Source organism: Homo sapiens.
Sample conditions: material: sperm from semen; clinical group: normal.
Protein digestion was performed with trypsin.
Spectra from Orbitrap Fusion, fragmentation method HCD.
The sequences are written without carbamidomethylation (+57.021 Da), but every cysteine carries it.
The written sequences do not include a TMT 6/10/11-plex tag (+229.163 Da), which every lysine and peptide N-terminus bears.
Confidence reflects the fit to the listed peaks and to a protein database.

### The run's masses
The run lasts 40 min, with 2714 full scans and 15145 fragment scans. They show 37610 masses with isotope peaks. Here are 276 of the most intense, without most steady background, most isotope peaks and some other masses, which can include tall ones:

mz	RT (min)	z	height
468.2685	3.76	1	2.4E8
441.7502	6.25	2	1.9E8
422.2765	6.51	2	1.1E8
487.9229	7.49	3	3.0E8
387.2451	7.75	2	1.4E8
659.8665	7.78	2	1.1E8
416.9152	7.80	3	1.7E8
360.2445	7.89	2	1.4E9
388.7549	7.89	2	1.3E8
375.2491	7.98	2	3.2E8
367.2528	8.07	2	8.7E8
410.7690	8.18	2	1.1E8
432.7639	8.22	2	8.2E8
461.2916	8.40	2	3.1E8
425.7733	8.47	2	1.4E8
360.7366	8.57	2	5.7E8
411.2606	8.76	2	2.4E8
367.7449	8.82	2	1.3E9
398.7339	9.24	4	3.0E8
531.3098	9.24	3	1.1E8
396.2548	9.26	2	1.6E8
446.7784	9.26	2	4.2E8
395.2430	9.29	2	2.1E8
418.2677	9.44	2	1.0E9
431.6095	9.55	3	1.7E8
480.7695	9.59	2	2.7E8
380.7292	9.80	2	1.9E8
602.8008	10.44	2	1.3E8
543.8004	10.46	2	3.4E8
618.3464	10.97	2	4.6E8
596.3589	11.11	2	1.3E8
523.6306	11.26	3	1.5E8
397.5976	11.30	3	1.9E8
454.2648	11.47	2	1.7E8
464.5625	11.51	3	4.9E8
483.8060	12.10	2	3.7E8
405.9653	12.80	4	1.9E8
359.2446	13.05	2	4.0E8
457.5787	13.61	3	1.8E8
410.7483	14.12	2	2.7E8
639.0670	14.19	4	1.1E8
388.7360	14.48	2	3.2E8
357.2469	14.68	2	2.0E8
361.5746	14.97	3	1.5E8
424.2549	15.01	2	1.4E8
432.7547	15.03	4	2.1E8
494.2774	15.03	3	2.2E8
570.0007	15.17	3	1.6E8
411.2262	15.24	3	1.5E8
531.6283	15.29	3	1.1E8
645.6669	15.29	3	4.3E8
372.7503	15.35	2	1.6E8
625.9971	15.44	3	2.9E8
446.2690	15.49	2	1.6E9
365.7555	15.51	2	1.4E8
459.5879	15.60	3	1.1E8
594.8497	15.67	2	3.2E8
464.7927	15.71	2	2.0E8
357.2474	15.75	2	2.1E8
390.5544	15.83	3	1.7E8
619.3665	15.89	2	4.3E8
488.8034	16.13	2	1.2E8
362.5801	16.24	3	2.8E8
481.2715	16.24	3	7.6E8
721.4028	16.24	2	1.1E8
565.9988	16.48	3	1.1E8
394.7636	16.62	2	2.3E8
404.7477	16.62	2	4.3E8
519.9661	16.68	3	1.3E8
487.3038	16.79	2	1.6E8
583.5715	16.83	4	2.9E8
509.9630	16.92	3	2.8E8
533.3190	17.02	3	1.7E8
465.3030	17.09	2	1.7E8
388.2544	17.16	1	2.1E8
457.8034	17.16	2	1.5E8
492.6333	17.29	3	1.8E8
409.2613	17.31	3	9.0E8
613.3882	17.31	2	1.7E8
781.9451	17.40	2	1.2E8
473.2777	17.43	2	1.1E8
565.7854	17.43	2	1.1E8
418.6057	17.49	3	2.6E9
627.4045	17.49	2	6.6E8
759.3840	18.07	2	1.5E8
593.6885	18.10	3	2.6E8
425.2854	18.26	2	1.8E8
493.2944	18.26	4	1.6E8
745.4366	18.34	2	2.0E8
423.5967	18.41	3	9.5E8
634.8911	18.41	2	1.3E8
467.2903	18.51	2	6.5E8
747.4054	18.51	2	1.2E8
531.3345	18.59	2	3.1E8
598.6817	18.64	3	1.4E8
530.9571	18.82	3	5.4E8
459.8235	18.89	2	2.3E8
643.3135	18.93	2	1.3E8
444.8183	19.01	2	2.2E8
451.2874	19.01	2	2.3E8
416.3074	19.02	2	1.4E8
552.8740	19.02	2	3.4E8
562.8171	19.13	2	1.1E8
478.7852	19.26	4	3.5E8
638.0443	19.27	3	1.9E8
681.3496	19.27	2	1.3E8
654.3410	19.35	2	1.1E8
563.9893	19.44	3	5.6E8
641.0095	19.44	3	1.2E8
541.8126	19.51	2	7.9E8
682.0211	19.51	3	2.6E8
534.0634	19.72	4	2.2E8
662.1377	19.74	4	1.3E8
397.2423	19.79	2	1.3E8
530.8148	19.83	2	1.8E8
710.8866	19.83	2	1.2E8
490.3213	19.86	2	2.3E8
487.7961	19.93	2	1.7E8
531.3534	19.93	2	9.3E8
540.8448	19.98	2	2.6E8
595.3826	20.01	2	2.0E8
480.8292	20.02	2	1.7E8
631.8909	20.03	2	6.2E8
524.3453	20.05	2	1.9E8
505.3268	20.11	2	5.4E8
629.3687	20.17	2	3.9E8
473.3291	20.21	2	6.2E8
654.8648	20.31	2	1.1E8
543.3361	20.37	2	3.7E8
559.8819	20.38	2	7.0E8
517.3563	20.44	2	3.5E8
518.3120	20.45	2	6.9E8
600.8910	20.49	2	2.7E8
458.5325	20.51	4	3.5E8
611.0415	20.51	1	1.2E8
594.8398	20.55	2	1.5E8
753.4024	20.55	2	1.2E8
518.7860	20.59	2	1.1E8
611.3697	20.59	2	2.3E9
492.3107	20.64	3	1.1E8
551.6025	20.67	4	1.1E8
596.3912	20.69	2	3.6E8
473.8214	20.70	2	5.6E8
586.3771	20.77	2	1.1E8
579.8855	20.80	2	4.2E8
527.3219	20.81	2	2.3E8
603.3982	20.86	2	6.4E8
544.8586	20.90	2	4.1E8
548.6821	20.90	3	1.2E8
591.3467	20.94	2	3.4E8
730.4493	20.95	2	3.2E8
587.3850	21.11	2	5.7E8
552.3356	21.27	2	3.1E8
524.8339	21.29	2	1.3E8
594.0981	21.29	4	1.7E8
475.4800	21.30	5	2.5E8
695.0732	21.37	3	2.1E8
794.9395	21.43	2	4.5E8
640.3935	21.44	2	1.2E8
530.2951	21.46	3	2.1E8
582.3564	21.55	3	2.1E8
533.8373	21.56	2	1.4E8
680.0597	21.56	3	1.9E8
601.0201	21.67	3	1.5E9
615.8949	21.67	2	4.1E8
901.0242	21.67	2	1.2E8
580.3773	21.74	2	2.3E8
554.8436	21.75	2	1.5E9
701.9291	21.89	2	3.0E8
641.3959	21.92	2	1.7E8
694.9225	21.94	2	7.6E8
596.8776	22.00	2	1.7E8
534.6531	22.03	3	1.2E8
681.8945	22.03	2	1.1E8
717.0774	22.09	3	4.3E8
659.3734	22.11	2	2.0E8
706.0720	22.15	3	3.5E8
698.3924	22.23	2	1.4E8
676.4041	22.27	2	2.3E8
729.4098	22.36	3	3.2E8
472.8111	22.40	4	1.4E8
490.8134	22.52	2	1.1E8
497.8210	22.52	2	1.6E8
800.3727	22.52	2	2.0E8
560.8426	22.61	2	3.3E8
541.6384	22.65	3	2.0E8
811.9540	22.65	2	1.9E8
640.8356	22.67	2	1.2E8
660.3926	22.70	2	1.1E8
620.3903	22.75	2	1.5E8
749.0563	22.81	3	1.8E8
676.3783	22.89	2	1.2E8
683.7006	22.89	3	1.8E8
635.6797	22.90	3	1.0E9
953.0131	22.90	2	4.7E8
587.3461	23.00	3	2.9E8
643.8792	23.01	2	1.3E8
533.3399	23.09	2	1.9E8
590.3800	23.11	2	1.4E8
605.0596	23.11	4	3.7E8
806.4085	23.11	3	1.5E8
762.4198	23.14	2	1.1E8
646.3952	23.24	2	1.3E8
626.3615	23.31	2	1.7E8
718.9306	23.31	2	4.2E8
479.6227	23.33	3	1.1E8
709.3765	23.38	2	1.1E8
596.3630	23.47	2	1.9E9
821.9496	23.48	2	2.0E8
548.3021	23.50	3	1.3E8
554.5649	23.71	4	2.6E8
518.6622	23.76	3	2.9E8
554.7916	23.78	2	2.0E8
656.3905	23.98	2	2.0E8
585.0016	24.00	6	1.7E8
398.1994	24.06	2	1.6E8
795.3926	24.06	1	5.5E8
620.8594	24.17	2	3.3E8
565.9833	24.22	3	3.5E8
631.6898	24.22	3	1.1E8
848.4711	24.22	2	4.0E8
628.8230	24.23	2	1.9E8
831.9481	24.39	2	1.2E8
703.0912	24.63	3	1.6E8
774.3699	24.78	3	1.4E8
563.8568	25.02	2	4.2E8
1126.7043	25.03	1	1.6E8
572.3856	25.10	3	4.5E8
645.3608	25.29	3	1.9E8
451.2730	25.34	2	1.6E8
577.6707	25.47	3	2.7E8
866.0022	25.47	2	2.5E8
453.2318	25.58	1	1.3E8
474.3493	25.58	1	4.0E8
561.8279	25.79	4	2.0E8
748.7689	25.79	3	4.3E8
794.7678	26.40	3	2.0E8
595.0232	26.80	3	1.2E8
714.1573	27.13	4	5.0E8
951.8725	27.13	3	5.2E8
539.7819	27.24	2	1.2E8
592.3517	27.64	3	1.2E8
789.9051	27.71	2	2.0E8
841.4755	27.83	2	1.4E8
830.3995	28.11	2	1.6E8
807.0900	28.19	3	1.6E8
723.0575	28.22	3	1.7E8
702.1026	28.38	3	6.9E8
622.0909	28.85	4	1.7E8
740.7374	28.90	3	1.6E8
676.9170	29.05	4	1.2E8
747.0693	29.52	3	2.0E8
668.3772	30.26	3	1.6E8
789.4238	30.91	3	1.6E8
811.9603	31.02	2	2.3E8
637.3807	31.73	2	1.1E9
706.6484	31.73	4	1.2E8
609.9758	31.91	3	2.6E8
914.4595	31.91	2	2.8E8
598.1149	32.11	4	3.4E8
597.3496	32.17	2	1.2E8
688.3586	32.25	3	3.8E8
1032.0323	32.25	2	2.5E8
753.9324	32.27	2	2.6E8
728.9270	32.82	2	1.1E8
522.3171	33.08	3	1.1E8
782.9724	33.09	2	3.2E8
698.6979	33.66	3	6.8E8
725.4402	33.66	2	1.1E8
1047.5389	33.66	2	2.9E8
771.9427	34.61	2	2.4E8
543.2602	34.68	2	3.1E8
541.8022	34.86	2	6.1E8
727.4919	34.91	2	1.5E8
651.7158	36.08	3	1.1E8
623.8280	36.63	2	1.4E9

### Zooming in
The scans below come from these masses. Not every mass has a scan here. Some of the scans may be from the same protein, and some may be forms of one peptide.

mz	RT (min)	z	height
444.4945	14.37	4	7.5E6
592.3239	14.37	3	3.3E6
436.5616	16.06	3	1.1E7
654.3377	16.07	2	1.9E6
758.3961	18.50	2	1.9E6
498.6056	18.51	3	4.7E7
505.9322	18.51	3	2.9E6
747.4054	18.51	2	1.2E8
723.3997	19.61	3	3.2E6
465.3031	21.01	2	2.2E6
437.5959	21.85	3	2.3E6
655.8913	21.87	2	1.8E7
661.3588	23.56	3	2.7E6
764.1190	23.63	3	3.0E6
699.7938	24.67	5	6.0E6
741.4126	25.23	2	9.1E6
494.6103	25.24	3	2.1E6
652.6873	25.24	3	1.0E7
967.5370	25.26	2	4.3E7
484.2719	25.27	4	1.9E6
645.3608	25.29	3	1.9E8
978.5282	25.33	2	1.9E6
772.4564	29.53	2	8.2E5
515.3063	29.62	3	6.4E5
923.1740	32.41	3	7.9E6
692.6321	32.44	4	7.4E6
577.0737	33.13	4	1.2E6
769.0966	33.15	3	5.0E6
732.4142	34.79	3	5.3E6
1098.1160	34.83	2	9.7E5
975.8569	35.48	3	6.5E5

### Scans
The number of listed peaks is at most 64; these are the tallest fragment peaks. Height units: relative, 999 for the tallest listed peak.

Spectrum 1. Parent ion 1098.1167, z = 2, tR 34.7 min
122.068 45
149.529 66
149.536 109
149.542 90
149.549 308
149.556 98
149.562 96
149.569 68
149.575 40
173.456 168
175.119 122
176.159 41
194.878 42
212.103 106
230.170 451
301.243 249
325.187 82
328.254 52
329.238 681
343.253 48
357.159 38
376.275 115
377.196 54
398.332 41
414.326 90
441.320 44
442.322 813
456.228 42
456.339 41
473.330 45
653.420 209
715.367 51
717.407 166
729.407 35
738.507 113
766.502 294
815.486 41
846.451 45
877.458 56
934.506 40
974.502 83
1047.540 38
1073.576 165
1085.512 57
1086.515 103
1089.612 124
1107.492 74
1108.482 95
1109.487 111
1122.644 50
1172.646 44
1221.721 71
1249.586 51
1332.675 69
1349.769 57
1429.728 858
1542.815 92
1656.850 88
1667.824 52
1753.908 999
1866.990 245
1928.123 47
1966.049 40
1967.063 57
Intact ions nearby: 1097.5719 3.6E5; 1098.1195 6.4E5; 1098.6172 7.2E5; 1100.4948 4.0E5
Fragment matches:
175.119  y1
212.103  internal PN
230.170  whole tag
301.243  a1
325.187  internal LPN
329.238  b1
357.159  internal PCV
377.196  y3
414.326  a2
442.322  b2
456.228  internal PCVV
653.420  b4
715.367  y13++
717.407  y7
738.507  a5
766.502  b5
846.451  y8
877.458  y16++
974.502  y9
1073.576  y10
1089.612  precursor-NH3++
1122.644  b8
1172.646  y11
1221.721  b9
1332.675  y12
1349.769  b10
1429.728  y13
1542.815  y14
1656.850  y15
1753.908  y16
1866.990  y17
Best match: VLPNLPCVVQEGAIVMAR - 99%
Protein: Pyrroline-5-carboxylate reductase 3 (PYCR3, Q53H96)

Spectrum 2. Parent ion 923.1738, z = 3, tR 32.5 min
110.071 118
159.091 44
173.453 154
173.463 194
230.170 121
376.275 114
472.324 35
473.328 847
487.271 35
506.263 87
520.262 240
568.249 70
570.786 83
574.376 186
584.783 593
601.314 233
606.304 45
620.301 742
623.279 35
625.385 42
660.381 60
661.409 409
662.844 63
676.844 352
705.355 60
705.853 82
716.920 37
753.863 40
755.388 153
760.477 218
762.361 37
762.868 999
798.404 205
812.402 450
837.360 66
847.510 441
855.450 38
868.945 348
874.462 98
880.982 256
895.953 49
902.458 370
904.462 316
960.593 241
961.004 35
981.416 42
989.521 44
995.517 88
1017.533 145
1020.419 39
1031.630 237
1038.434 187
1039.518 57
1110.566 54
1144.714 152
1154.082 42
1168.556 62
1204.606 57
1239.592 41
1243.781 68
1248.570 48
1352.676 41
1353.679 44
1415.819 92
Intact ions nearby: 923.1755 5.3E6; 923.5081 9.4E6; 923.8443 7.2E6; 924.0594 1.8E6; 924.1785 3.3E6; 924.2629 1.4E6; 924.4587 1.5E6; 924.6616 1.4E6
Fragment matches:
110.071  Imm-H
230.170  whole tag
376.275  y1
473.328  y2
487.271  b3
520.262  b8++
568.249  internal PGFHE
574.376  y3
584.783  b9++
601.314  b4
620.301  b10++
661.409  y4
676.844  b11++
705.355  b12++
705.853  b12++ 13C
753.863  b13-H2O++
755.388  b6
760.477  y5
762.868  b13++
812.402  b14++
847.510  y6
868.945  b15++
874.462  a7
895.953  b16-NH3++
902.458  b7
904.462  b16++
960.593  y7
961.004  b17++
995.517  b18-H2O++
1031.630  y8
1039.518  b8
1144.714  y9
1168.556  b9
1239.592  b10
1243.781  y10
1352.676  b11
1353.679  b11 13C
1415.819  y12
Best match: EGANPGFHEAIGDVLALSVSTPK - 99%
Protein: Angiotensin-converting enzyme (ACE, P12821)

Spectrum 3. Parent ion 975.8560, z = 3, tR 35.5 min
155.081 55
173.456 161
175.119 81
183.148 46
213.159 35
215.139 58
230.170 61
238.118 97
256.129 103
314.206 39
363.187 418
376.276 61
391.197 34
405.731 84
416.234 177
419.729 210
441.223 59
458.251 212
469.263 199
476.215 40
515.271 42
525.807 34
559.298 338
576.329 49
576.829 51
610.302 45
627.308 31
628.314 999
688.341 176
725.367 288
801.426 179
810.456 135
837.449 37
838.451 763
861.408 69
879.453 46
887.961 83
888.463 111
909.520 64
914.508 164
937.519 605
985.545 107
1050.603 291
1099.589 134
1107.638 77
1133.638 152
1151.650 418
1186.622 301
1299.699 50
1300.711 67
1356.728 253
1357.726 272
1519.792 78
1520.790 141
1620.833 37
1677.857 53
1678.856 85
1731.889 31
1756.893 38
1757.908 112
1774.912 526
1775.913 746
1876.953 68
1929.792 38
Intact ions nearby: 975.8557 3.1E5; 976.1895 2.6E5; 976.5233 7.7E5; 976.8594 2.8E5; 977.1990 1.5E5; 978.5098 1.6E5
Fragment matches:
155.081  internal PG
175.119  y1
213.159  internal IV
215.139  internal LT
230.170  whole tag
238.118  internal TPG-H2O
256.129  internal TPG
314.206  internal VLT
416.234  b2
441.223  y3-NH3
458.251  y3
476.215  internal PGTYG
559.298  y4
610.302  b4-H2O
628.314  b4
688.341  y5
725.367  b5
801.426  y6
810.456  a6
837.449  y23+++
838.451  b6
879.453  y16-NH3++
887.961  y16++
888.463  y16++ 13C
909.520  a7
914.508  y7
937.519  b7
985.545  y8
1050.603  b8
1099.589  y9
1133.638  b9-H2O
1151.650  b9
1186.622  y10
1299.699  y11
1300.711  y11 13C
1356.728  y12
1357.726  y12 13C
1519.792  y13
1520.790  y13 13C
1620.833  y14
1677.857  y15
1678.856  y15 13C
1756.893  y16-H2O
1774.912  y16
1775.913  y16 13C
Best match: GEPDPIVLTPGTYGLSNALLETPWR - 99%
Protein: Transport and Golgi organization protein 2 homolog (TANGO2, Q6ICL3)

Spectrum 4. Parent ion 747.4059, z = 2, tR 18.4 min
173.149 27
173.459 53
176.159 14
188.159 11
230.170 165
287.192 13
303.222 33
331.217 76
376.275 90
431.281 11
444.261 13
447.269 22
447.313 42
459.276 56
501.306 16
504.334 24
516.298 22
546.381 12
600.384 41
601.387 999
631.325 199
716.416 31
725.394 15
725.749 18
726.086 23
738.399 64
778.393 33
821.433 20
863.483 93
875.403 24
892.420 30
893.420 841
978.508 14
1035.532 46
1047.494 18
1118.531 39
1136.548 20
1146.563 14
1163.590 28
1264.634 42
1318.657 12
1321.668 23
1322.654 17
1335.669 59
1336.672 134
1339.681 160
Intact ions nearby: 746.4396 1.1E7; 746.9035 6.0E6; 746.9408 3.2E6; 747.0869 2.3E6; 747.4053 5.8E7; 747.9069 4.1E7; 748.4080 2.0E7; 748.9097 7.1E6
Fragment matches:
230.170  whole tag
303.222  a1
331.217  b1
376.275  y1
431.281  a2
447.313  y2
459.276  b2
504.334  y3
516.298  b3
601.387  y4
631.325  b4
716.416  y5
738.399  precursor-H2O++
778.393  b5
863.483  y6
875.403  b6-H2O
893.420  b6
978.508  y7
1035.532  y8
1047.494  b8
1118.531  b9
1146.563  y9-NH3
1163.590  y9
Best match: TQGDFDPGAK - 99%
Protein: Angiotensin-converting enzyme (ACE, P12821)

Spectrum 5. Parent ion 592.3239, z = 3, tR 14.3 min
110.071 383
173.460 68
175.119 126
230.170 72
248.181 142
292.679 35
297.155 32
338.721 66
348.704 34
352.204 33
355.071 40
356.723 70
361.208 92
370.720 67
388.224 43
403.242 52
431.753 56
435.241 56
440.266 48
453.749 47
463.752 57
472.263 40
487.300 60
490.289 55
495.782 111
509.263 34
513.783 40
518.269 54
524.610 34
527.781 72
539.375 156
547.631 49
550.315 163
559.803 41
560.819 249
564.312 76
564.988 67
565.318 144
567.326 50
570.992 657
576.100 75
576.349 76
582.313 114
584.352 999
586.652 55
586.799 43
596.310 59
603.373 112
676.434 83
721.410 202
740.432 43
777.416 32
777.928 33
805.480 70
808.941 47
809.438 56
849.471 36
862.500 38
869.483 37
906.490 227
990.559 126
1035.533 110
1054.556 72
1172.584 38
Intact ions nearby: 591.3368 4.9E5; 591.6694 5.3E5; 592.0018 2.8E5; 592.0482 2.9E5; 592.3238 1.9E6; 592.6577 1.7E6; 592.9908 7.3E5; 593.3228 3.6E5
Fragment matches:
110.071  Imm-H
175.119  y1
230.170  whole tag
292.679  y5++
297.155  internal PAQ
361.208  y6++
370.720  b4++
435.241  b5++
453.749  y8++
463.752  b6++
487.300  y4
490.289  b2
509.263  y9-H2O++
518.269  y9++
527.781  b7++
539.375  b3-CH4SO
567.326  y5-NH3
570.992  precursor-CH4SO+++
584.352  y5
586.652  precursor-NH3+++
586.799  y10++
596.310  b8++
603.373  b3
676.434  b4-CH4SO
721.410  y6
740.432  b4
805.480  b5-CH4SO
849.471  y7
862.500  b6-CH4SO
869.483  b5
906.490  y8
990.559  b7-CH4SO
1035.533  y9
1054.556  b7
1172.584  y10
Best match: M(ox)LLHEGQHPAQLR - 99%
Protein: Pyrroline-5-carboxylate reductase 3 (PYCR3, Q53H96)

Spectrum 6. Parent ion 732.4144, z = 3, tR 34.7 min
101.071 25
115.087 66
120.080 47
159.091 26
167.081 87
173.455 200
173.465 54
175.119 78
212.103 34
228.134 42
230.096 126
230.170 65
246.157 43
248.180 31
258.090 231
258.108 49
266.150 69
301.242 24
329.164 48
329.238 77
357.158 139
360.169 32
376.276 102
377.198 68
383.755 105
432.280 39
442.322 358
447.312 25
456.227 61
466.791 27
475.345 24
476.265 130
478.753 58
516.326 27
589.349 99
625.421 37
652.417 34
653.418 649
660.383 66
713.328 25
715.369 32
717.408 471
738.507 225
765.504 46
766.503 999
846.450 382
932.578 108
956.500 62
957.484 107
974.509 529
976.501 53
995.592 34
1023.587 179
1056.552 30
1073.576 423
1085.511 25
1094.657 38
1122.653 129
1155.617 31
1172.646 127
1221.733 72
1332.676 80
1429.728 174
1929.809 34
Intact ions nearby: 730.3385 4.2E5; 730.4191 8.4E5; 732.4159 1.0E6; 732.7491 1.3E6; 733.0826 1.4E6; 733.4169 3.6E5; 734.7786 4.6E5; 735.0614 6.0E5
The same neutral mass as scan 1, at another charge and at about the same time. Recurring here: scan 1's y7, y8, y9, y10, y11, y12, y13 and y13++.
Fragment matches:
101.071  Imm-Q
175.119  y1
212.103  internal PN
228.134  internal NL
230.096  internal PC-CO
230.170  whole tag
246.157  y2
258.090  internal PC
258.108  internal QE
301.242  a1
329.238  b1
357.158  internal PCV
360.169  y3-NH3
377.198  y3
442.322  b2
456.227  internal PCVV
476.265  y4
478.753  y9-H2O++
589.349  y5
625.421  a4
653.418  b4
660.383  y6
713.328  internal PCVVQE
715.369  y13++
717.408  y7
738.507  a5
766.503  b5
846.450  y8
956.500  y9-H2O
957.484  y9-NH3
974.509  y9
995.592  a7
1023.587  b7
1056.552  y10-NH3
1073.576  y10
1094.657  a8
1122.653  b8
1155.617  y11-NH3
1172.646  y11
1221.733  b9
1332.676  y12
1429.728  y13
Best match: VLPNLPCVVQEGAIVMAR - 99%
Protein: Pyrroline-5-carboxylate reductase 3 (PYCR3, Q53H96)

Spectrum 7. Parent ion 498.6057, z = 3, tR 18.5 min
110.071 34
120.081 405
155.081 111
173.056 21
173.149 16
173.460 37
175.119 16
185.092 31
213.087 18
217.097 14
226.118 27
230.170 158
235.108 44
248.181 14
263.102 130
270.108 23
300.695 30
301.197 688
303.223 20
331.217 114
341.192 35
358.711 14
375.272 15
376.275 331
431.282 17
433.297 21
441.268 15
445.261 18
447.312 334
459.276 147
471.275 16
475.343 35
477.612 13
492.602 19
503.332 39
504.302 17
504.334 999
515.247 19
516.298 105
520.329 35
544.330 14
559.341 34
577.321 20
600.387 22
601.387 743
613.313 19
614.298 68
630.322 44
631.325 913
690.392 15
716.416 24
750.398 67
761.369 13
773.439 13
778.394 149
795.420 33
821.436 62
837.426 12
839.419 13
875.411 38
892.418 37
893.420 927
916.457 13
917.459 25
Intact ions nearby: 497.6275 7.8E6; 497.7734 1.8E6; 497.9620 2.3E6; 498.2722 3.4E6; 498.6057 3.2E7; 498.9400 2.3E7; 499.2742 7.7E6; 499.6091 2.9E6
The same neutral mass as scan 4, in a different charge state and at about the same time. The peaks in common include that scan's b4, b5, b6, y1, y2, y3, y4 and y5.
Fragment matches:
120.081  Imm-F
155.081  internal PG
173.056  internal GD
185.092  internal DP-CO
213.087  internal DP
226.118  internal PGA
230.170  whole tag
235.108  internal DF-CO
263.102  internal DF
270.108  internal DPG
301.197  y4++
303.223  a1
331.217  b1
358.711  y5++
376.275  y1
431.282  a2
441.268  b2-H2O
447.312  y2
459.276  b2
492.602  precursor-H2O+++
504.334  y3
516.298  b3
601.387  y4
613.313  b4-H2O
614.298  b4-NH3
631.325  b4
716.416  y5
750.398  a5
761.369  b5-NH3
778.394  b5
875.411  b6-H2O
893.420  b6
Best match: TQGDFDPGAK - 99%
Protein: Angiotensin-converting enzyme (ACE, P12821)

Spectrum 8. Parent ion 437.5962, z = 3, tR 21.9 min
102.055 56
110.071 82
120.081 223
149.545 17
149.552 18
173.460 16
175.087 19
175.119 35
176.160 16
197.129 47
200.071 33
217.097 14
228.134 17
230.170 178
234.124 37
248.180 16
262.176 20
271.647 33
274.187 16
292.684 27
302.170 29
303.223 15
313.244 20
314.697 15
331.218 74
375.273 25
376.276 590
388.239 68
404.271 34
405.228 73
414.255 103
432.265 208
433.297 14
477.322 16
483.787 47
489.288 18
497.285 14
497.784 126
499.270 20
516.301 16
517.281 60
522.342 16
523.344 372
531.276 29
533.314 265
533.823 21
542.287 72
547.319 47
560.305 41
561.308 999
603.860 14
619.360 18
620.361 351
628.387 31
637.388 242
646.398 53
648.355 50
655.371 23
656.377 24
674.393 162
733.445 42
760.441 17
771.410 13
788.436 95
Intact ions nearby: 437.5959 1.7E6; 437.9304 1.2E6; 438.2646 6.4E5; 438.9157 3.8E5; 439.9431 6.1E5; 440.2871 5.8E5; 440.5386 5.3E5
Fragment matches:
102.055  Imm-E
120.081  Imm-F
228.134  internal IN
230.170  whole tag
262.176  y2++
303.223  a1
331.218  b1
376.276  y1
404.271  a2
414.255  b2-H2O
432.265  b2
523.344  y2
533.314  a3
561.308  b3
620.361  y3-NH3
637.388  y3
646.398  a4
656.377  b4-H2O
674.393  b4
733.445  y4-NH3
760.441  a5
771.410  b5-NH3
788.436  b5
Best match: TTEINFK - 99%
Protein: Cellular retinoic acid-binding protein 2 (CRABP2, P29373) (or a close relative)

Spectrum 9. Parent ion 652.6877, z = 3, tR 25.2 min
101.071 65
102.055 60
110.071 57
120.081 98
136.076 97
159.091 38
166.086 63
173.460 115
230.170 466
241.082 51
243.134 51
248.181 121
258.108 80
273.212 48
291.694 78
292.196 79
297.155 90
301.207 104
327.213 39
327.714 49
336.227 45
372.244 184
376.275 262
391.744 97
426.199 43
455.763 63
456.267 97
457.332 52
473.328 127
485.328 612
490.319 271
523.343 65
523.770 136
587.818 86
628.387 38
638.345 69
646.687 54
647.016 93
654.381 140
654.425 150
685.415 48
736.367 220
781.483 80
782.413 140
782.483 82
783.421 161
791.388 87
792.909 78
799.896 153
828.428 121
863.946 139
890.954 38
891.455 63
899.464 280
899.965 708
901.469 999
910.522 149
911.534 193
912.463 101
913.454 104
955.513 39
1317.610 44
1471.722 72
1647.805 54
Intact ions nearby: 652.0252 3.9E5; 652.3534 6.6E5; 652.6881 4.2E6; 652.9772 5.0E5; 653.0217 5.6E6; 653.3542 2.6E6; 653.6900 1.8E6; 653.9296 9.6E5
Fragment matches:
101.071  Imm-Q
102.055  Imm-E
136.076  Imm-Y
230.170  whole tag
273.212  a1
297.155  internal PAQ
301.207  b1
372.244  b2
376.275  y1
426.199  internal PAQE
457.332  a3
485.328  b3
490.319  y2
523.770  y6++
646.687  precursor-H2O+++
647.016  precursor-NH3+++
736.367  y10++
781.483  b6
792.909  y11++
828.428  y12++
910.522  b7
1471.722  y10
Best match: AALPAQELEEYNK plus a sodium ion in place of a proton (+21.982 Da), site not determined - 90%
Protein: Angiotensin-converting enzyme (ACE, P12821)

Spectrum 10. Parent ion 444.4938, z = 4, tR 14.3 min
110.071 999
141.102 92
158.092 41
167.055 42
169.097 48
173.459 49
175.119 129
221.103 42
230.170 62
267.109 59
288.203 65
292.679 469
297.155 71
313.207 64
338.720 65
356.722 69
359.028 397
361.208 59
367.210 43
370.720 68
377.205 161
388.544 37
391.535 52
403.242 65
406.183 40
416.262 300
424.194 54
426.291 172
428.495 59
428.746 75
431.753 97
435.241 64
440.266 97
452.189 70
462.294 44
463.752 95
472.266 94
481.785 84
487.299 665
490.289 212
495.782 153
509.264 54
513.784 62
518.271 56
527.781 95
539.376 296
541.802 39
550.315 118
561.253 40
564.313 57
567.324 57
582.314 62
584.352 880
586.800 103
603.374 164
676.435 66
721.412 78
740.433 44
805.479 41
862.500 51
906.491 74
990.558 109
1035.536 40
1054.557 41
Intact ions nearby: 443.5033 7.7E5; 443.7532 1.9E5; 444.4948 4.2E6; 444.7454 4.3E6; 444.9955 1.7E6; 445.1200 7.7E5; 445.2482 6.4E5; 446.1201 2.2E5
Same neutral mass as scan 5, at another charge and at about the same time. Shared peaks include that scan's y5, y5++, y6, y6++, y8, y9, y9++ and y10++.
Fragment matches:
110.071  Imm-H
141.102  internal PA-CO
158.092  y1-NH3
169.097  internal PA
175.119  y1
230.170  whole tag
267.109  internal HE
288.203  y2
292.679  y5++
297.155  internal PAQ
361.208  y6++
370.720  b4++
377.205  b1
391.535  y10+++
416.262  y3
426.291  b2-CH4SO
428.495  precursor-CH4SO++++
428.746  precursor-CH4SO++++ 13C
435.241  b5++
452.189  internal HEGQ
462.294  a2
463.752  b6++
487.299  y4
490.289  b2
509.264  y9-H2O++
518.271  y9++
527.781  b7++
539.376  b3-CH4SO
567.324  y5-NH3
584.352  y5
586.800  y10++
603.374  b3
676.435  b4-CH4SO
721.412  y6
740.433  b4
805.479  b5-CH4SO
862.500  b6-CH4SO
906.491  y8
990.558  b7-CH4SO
1035.536  y9
1054.557  b7
Best match: M(ox)LLHEGQHPAQLR - 99%
Protein: Pyrroline-5-carboxylate reductase 3 (PYCR3, Q53H96)

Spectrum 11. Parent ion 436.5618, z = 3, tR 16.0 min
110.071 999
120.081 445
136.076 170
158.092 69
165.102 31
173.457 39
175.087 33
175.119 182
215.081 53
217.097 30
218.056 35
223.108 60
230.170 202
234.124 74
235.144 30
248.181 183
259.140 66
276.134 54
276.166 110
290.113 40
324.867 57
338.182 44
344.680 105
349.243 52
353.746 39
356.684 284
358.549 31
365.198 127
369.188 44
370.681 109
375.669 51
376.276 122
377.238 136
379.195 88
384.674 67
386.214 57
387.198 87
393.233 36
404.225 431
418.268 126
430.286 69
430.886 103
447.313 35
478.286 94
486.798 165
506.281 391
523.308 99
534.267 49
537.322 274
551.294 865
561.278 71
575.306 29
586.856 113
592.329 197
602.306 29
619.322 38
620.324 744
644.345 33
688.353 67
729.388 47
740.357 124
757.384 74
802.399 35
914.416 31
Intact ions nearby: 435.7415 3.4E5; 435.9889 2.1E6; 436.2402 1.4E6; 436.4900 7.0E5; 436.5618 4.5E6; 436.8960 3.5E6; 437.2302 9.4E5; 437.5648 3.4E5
Fragment matches:
110.071  Imm-H
120.081  Imm-F
158.092  y1-NH3
175.119  y1
230.170  whole tag
259.140  y2-NH3
276.134  internal FQ
276.166  y2
344.680  y5++
349.243  a1
370.681  b4-NH3++
377.238  b1
379.195  b4++
386.214  y3-H2O
387.198  y3-NH3
404.225  y3
430.886  precursor-NH3+++
478.286  a2
506.281  b2
534.267  y4-NH3
551.294  y4
592.329  a3
620.324  b3
688.353  y5
729.388  a4
740.357  b4-NH3
757.384  b4
802.399  y6
914.416  y7-NH3
Best match: FENHFQTR - 99%
Protein: DnaJ homolog subfamily B member 9 (DNAJB9, Q9UBS3)

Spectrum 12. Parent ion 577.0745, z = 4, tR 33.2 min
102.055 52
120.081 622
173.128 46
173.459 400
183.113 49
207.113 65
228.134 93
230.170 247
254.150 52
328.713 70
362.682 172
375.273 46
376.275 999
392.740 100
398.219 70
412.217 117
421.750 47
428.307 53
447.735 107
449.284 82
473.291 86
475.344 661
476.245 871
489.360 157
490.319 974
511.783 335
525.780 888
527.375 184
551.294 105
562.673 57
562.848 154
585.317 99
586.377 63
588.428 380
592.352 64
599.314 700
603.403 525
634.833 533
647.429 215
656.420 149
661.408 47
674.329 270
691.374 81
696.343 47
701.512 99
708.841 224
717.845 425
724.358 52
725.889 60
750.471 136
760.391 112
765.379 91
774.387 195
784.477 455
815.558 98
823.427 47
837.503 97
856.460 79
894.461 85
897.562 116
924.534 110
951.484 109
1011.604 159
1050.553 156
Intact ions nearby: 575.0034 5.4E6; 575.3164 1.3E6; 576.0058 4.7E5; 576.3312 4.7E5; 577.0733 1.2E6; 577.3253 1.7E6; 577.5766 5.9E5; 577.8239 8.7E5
Fragment matches:
120.081  Imm-F
228.134  internal LN
230.170  whole tag
362.682  b4++
376.275  y1
412.217  b5++
447.735  b6++
473.291  y2-NH3
476.245  b7++
490.319  y2
525.780  b8++
586.377  y3-NH3
599.314  b9++
603.403  y3
634.833  b10++
691.374  b11++
724.358  b4
725.889  b12-H2O++
750.471  y4
823.427  b5
837.503  y5
894.461  b6
924.534  y6
951.484  b7
1050.553  b8
Best match: NHQDVAGVFALSSFLNK - 99%
Protein: Lysophospholipase-like protein 1 (LYPLAL1, Q5VWZ2)

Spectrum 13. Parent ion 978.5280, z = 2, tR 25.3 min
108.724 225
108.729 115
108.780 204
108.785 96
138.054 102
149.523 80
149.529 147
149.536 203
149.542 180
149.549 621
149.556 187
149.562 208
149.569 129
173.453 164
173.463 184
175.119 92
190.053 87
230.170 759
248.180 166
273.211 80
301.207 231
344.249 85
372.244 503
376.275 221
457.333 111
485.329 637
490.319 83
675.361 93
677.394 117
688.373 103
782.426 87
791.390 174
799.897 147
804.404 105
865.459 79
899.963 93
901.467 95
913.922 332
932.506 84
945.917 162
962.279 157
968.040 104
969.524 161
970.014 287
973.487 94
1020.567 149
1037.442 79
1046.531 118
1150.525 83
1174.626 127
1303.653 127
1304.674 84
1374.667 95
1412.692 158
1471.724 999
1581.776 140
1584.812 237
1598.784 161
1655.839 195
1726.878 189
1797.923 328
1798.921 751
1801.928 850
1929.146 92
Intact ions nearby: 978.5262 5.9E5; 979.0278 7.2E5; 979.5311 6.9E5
Same neutral mass as scan 9, at another charge and at about the same time. Shared peaks include that scan's b1, b2, b3, y1, y2 and y10.
Fragment matches:
230.170  whole tag
273.211  a1
301.207  b1
344.249  a2
372.244  b2
376.275  y1
457.333  a3
485.329  b3
490.319  y2
782.426  y4
969.524  precursor-H2O++
970.014  precursor-NH3++
1046.531  y6
1174.626  b9
1303.653  b10
1374.667  y9
1471.724  y10
1584.812  y11
1655.839  y12
Best match: AALPAQELEEYNK, carrying a sodium ion in place of a proton (+21.982 Da) at an undetermined site - 90%
Protein: Angiotensin-converting enzyme (ACE, P12821)

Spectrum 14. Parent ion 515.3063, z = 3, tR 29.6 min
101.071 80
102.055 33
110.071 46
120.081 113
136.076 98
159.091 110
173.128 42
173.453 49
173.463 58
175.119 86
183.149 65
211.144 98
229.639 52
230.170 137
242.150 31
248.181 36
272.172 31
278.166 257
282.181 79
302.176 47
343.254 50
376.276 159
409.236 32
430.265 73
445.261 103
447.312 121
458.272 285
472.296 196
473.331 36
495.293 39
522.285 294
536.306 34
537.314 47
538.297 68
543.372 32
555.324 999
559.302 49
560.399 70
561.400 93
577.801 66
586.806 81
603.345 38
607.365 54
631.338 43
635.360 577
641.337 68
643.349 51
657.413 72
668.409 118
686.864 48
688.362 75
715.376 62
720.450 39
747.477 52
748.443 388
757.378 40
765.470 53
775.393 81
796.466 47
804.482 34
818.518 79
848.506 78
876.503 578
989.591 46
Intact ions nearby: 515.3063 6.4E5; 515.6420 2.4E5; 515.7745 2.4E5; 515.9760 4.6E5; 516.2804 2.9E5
Fragment matches:
101.071  Imm-Q
102.055  Imm-E
136.076  Imm-Y
175.119  y1
183.149  internal IP-CO
211.144  internal IP
229.639  y4++
230.170  whole tag
242.150  internal LQ
278.166  y5++
343.254  b1
458.272  y4
472.296  b2
537.314  y5-H2O
538.297  y5-NH3
555.324  y5
607.365  a3
635.360  b3
668.409  y6
720.450  a4
748.443  b4
796.466  y7
848.506  a5
876.503  b5
989.591  b6
Best match: LEYLQIPPVSR - 99%
Protein: Derlin-2 (DERL2, Q9GZP9)

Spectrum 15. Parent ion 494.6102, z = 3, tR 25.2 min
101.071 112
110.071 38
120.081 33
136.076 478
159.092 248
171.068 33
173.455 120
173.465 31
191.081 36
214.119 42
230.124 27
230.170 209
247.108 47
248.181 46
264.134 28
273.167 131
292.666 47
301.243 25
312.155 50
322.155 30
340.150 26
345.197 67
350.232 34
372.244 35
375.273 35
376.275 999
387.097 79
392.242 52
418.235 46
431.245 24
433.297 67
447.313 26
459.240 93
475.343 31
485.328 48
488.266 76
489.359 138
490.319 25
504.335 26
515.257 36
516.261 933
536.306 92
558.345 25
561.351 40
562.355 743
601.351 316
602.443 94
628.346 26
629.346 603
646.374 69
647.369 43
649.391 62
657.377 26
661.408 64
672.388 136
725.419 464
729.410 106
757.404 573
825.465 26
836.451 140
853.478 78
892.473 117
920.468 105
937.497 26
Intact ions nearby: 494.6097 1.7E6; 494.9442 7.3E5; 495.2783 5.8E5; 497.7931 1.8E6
Fragment matches:
101.071  Imm-Q
136.076  Imm-Y
159.092  Imm-W
230.170  whole tag
273.167  y2-NH3++
345.197  b1
376.275  y1
431.245  a2
459.240  b2
488.266  a3
516.261  b3
562.355  y2
601.351  a4
629.346  b4
725.419  y3
729.410  a5
757.404  b5
836.451  y4-NH3
853.478  y4
892.473  a6
920.468  b6
Best match: DNGLQYWK - 99%
Protein: Thioredoxin domain-containing protein 3 (NME8, Q8N427)

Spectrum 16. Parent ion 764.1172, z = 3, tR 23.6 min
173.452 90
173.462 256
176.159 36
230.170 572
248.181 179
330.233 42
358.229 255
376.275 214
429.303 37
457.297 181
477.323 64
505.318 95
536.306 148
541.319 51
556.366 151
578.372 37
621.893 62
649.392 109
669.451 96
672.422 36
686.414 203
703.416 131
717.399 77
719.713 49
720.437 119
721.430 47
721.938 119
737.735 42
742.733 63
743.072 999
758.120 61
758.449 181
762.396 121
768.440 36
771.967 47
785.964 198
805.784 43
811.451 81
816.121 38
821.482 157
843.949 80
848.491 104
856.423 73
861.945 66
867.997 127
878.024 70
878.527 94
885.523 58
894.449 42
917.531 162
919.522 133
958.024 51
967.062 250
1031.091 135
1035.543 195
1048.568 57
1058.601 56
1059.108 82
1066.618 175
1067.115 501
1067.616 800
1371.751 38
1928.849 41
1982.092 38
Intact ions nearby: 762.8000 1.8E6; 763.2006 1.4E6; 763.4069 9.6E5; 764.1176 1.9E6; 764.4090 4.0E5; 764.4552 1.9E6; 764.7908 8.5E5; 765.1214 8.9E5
Fragment matches:
230.170  whole tag
330.233  a1
358.229  b1
376.275  y1
429.303  a2
457.297  b2
536.306  y2
556.366  b3
621.893  b7++
649.392  y3
669.451  b4
686.414  b8++
703.416  y8++
721.938  b9++
758.120  precursor-H2O+++
758.449  precursor-NH3+++
785.964  b10++
811.451  y10++
821.482  b11++
848.491  y5
867.997  y11++
878.024  b12++
878.527  b12++ 13C
885.523  b6
917.531  y12++
919.522  y6
967.062  y13++
1048.568  y7
Best match: QVVLSEKEAQALCK - 99%
Protein: Thioredoxin domain-containing protein 3 (NME8, Q8N427)

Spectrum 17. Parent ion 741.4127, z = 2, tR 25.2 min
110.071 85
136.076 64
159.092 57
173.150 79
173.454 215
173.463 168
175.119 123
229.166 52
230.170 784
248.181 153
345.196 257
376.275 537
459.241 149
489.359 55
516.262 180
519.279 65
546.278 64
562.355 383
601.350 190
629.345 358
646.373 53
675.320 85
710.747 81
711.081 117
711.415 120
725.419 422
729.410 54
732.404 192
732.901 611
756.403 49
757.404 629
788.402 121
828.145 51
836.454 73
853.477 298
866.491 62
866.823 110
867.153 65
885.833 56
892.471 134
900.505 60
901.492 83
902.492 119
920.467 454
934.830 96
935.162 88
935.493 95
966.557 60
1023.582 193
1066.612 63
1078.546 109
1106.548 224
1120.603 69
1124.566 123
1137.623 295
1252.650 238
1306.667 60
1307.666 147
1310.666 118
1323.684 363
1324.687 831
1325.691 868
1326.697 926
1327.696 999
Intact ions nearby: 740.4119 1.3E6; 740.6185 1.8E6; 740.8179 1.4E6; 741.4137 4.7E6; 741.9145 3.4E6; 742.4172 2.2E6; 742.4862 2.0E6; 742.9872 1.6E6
Same neutral mass as scan 15, in a different charge state and at about the same time. The peaks in common include scan 15's b3, b4, b5, b6, y1, y2, y3 and y4.
Fragment matches:
136.076  Imm-Y
159.092  Imm-W
230.170  whole tag
345.196  b1
376.275  y1
459.241  b2
516.262  b3
562.355  y2
601.350  a4
629.345  b4
725.419  y3
729.410  a5
732.404  precursor-H2O++
732.901  precursor-NH3++
757.404  b5
836.454  y4-NH3
853.477  y4
892.471  a6
920.467  b6
966.557  y5
1023.582  y6
1078.546  a7
1106.548  b7
1120.603  y7-NH3
1137.623  y7
Best match: DNGLQYWK - 99%
Protein: Thioredoxin domain-containing protein 3 (NME8, Q8N427)

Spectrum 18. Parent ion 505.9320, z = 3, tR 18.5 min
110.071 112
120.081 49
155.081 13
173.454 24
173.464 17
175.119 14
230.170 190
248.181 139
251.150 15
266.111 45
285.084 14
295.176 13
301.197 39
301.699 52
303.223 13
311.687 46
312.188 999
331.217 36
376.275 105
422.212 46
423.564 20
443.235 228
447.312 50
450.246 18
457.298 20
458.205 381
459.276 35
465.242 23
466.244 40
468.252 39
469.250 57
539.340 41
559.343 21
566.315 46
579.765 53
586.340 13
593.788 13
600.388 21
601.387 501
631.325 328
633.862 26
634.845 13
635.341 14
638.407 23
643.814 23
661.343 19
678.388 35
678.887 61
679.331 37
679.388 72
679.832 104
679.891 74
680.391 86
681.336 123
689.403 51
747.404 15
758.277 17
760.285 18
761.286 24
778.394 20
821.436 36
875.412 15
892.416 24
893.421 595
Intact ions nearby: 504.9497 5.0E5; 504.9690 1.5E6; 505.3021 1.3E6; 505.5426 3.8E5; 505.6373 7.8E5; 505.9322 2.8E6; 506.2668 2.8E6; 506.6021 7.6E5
Compared with scan 4, this peptide measures about 21.98 Da heavier. Shared peaks include scan 4's b1, b2, b4, b5, y1, y2 and y4.
Fragment matches:
120.081  Imm-F
230.170  whole tag
301.197  y4++
303.223  a1
331.217  b1
376.275  y1
443.235  y6++
447.312  y2
459.276  b2
601.387  y4
631.325  b4
778.394  b5
Best match: TQGDFDPGAK, carrying a sodium ion in place of a proton (+21.982 Da) at an undetermined site - 90%
Protein: Angiotensin-converting enzyme (ACE, P12821)

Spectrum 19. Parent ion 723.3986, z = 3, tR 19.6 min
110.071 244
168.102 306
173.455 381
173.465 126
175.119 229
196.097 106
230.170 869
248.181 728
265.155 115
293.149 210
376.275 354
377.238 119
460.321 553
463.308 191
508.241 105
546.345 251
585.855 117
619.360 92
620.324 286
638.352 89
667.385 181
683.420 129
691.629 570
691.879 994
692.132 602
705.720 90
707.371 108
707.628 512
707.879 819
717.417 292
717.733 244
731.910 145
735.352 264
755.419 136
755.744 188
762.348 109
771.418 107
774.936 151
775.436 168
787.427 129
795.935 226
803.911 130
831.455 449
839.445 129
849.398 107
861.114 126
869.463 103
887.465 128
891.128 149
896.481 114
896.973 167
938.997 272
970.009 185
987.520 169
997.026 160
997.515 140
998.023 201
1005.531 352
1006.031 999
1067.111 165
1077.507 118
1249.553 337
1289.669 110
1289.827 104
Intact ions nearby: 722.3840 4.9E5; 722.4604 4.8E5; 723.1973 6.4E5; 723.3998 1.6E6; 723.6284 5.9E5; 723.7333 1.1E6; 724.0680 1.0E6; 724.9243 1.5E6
Fragment matches:
230.170  whole tag
376.275  y1
377.238  b1
460.321  y4++
463.308  y2
546.345  y6++
620.324  b3
717.417  y9++
735.352  b4
774.936  y10++
775.436  y10++ 13C
803.911  b10++
849.398  b5
887.465  y12-H2O++
896.481  y12++
1077.507  b7
1249.553  b9
Best match: FQDDNVEGDKVSK - 99%
Protein: Nuclear pore complex protein Nup205 (NUP205, Q92621)

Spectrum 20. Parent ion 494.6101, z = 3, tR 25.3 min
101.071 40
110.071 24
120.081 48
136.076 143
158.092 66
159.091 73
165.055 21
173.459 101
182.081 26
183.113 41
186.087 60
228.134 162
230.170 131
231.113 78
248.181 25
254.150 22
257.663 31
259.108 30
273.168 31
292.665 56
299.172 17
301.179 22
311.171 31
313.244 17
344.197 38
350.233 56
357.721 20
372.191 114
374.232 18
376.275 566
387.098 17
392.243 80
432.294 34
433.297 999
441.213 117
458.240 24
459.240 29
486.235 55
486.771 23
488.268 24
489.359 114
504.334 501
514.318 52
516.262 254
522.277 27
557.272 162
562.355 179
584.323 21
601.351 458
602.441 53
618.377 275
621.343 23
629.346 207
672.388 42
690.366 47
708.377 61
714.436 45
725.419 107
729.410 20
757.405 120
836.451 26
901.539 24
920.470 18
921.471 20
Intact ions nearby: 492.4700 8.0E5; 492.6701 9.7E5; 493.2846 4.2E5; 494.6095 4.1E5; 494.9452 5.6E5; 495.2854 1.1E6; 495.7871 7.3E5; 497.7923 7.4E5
The same precursor as scan 15 and at about the same time. Recurring here: scan 15's b2, b3, b4, b5, b6, y1, y2 and y3.
Fragment matches:
101.071  Imm-Q
136.076  Imm-Y
159.091  Imm-W
230.170  whole tag
273.168  y2-NH3++
299.172  internal GLQ
376.275  y1
459.240  b2
488.268  a3
516.262  b3
562.355  y2
601.351  a4
629.346  b4
725.419  y3
729.410  a5
757.405  b5
836.451  y4-NH3
920.470  b6
921.471  b6 13C
Best match: DNGLQYWK - 99%
Protein: Thioredoxin domain-containing protein 3 (NME8, Q8N427)

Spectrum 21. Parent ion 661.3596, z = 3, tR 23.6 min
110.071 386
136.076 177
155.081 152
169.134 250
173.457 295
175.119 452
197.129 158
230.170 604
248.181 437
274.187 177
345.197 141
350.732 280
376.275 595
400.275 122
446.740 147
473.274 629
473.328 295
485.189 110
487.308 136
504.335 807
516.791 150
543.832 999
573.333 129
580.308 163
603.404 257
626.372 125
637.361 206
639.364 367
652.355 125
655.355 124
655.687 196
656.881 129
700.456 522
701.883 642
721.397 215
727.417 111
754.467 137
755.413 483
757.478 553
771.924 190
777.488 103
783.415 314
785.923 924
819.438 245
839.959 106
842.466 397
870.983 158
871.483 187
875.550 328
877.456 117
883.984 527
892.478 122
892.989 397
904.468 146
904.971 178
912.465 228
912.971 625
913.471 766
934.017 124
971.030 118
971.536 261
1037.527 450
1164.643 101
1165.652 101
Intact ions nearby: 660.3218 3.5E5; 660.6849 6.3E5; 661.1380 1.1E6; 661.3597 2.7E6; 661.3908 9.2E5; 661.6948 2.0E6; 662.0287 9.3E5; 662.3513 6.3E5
Fragment matches:
136.076  Imm-Y
175.119  y1
230.170  whole tag
345.197  b1
473.274  b4++
516.791  b5++
573.333  b6++
580.308  y4
637.361  b7++
655.355  precursor-H2O+++
655.687  precursor-NH3+++
701.883  b8++
783.415  b9++
819.438  y11++
839.959  b10++
1037.527  y8
Best match: N(deam)KQDSLQEYLER - 99%
Protein: Thioredoxin domain-containing protein 3 (NME8, Q8N427)

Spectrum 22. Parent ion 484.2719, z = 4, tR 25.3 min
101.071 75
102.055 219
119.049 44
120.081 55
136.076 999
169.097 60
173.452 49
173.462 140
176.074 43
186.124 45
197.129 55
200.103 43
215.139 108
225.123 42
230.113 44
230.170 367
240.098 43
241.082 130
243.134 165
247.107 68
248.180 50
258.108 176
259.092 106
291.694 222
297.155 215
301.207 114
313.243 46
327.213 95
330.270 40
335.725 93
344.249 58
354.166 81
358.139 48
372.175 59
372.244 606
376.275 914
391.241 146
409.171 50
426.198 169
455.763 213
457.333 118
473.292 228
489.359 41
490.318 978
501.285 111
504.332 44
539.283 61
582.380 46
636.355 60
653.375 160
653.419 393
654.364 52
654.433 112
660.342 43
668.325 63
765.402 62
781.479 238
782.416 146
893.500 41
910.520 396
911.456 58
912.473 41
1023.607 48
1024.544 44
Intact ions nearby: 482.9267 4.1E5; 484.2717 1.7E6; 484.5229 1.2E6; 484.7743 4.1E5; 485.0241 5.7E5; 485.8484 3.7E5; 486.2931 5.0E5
Compared with scan 9, this peptide measures about 21.98 Da lighter. The peaks in common include that scan's b1, b2, b6, b7, y1 and y2.
Fragment matches:
101.071  Imm-Q
102.055  Imm-E
136.076  Imm-Y
169.097  internal PA
200.103  internal AQ
215.139  internal EL-CO
225.123  internal EL-H2O
230.113  internal QE-CO
230.170  whole tag
240.098  internal QE-H2O
241.082  internal EE-H2O
243.134  internal EL
258.108  internal QE
259.092  internal EE
297.155  internal PAQ
301.207  b1
344.249  a2
354.166  internal ELE-H2O
372.175  internal ELE
372.244  b2
376.275  y1
426.198  internal PAQE
457.333  a3
473.292  y2-NH3
490.318  y2
539.283  internal PAQEL
582.380  b4
636.355  y3-NH3
653.375  y3
653.419  b5
668.325  y9-NH3++
765.402  y4-NH3
781.479  b6
782.416  y4
893.500  b7-NH3
910.520  b7
911.456  y5
1023.607  b8
1024.544  y6
Best match: AALPAQELEEYNK - 99%
Protein: Angiotensin-converting enzyme (ACE, P12821)

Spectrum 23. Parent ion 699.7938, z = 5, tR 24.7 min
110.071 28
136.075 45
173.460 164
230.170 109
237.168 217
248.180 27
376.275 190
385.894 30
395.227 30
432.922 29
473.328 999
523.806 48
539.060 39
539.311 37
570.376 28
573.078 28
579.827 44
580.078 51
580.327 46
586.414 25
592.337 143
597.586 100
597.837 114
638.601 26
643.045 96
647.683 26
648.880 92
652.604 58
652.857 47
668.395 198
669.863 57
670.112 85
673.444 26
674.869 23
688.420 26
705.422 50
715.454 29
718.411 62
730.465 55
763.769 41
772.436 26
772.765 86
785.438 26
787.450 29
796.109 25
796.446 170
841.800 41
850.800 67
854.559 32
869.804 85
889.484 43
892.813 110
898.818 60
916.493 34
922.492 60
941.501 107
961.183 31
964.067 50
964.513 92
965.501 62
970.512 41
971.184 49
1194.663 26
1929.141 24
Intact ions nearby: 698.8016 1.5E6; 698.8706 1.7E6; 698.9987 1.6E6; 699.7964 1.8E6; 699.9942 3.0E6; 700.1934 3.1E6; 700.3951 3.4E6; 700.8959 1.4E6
Fragment matches:
110.071  Imm-H
136.075  Imm-Y
230.170  whole tag
237.168  y2++
376.275  y1
395.227  b6+++
432.922  b7+++
473.328  y2
523.806  b5++
586.414  y3
592.337  b6++
643.045  b10+++
648.880  b7++
673.444  y4
705.422  b8++
718.411  b12+++
730.465  y5
772.765  b13+++
785.438  b9++
796.446  b14+++
850.800  b15+++
869.804  b16+++
898.818  b17+++
922.492  b18+++
941.501  b19+++
964.067  b10++
970.512  b20+++
Best match: KGEICHLLCKPEYAYGSAGSLPK - 99%
Protein: Peptidyl-prolyl cis-trans isomerase FKBP5 (FKBP5, Q13451)

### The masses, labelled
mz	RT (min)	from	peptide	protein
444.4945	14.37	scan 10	M(ox)LLHEGQHPAQLR	PYCR3
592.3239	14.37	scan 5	M(ox)LLHEGQHPAQLR	PYCR3
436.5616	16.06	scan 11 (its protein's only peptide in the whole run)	FENHFQTR	DNAJB9 (rests on one peptide)
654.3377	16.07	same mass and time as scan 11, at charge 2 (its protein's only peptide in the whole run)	FENHFQTR	DNAJB9 (rests on one peptide)
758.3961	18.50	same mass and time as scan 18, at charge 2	TQGDFDPGAK + a sodium ion in place of a proton (+21.982 Da) (site open)	ACE
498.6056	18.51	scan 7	TQGDFDPGAK	ACE
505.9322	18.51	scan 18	TQGDFDPGAK with a sodium ion in place of a proton (+21.982 Da); the site is not settled	ACE
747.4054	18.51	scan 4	TQGDFDPGAK	ACE
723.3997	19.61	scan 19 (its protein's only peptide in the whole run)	FQDDNVEGDKVSK	NUP205 (rests on one peptide)
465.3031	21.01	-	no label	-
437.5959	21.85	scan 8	TTEINFK	CRABP2 (or a close relative)
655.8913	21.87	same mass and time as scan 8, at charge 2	TTEINFK	CRABP2 (or a close relative)
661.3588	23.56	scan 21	N(deam)KQDSLQEYLER	NME8
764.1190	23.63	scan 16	QVVLSEKEAQALCK	NME8
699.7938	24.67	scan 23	KGEICHLLCKPEYAYGSAGSLPK	FKBP5
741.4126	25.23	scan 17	DNGLQYWK	NME8
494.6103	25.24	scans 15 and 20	DNGLQYWK	NME8
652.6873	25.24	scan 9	AALPAQELEEYNK + a sodium ion in place of a proton (+21.982 Da) (site open)	ACE
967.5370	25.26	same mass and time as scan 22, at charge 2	AALPAQELEEYNK	ACE
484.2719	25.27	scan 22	AALPAQELEEYNK	ACE
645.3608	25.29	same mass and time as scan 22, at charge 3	AALPAQELEEYNK	ACE
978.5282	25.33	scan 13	AALPAQELEEYNK plus a sodium ion in place of a proton (+21.982 Da), site not determined	ACE
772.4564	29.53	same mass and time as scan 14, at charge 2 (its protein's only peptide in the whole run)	LEYLQIPPVSR	DERL2 (rests on one peptide)
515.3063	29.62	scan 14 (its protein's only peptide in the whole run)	LEYLQIPPVSR	DERL2 (rests on one peptide)
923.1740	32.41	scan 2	EGANPGFHEAIGDVLALSVSTPK	ACE
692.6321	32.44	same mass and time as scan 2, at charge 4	EGANPGFHEAIGDVLALSVSTPK	ACE
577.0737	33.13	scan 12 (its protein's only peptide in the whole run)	NHQDVAGVFALSSFLNK	LYPLAL1 (rests on one peptide)
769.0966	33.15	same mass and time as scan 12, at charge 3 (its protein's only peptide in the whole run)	NHQDVAGVFALSSFLNK	LYPLAL1 (rests on one peptide)
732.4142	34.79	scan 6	VLPNLPCVVQEGAIVMAR	PYCR3
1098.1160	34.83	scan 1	VLPNLPCVVQEGAIVMAR	PYCR3
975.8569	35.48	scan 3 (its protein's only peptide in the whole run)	GEPDPIVLTPGTYGLSNALLETPWR	TANGO2 (rests on one peptide)

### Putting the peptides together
- Scans 1, 5, 6 and 10: 2 peptides of Pyrroline-5-carboxylate reductase 3 (PYCR3, Q53H96). These scans cover residues 123-140 and 219-231 of its 274 residues.
- Scans 2, 4, 7, 9, 13, 18 and 22: 3 peptides of Angiotensin-converting enzyme (ACE, P12821). These scans cover residues 730-742, 1008-1030 and 1107-1116 of its 1306 residues.
- Scans 15, 16, 17, 20 and 21: 3 peptides of Thioredoxin domain-containing protein 3 (NME8, Q8N427). These scans cover residues 269-280, 350-363 and 391-398 of its 588 residues.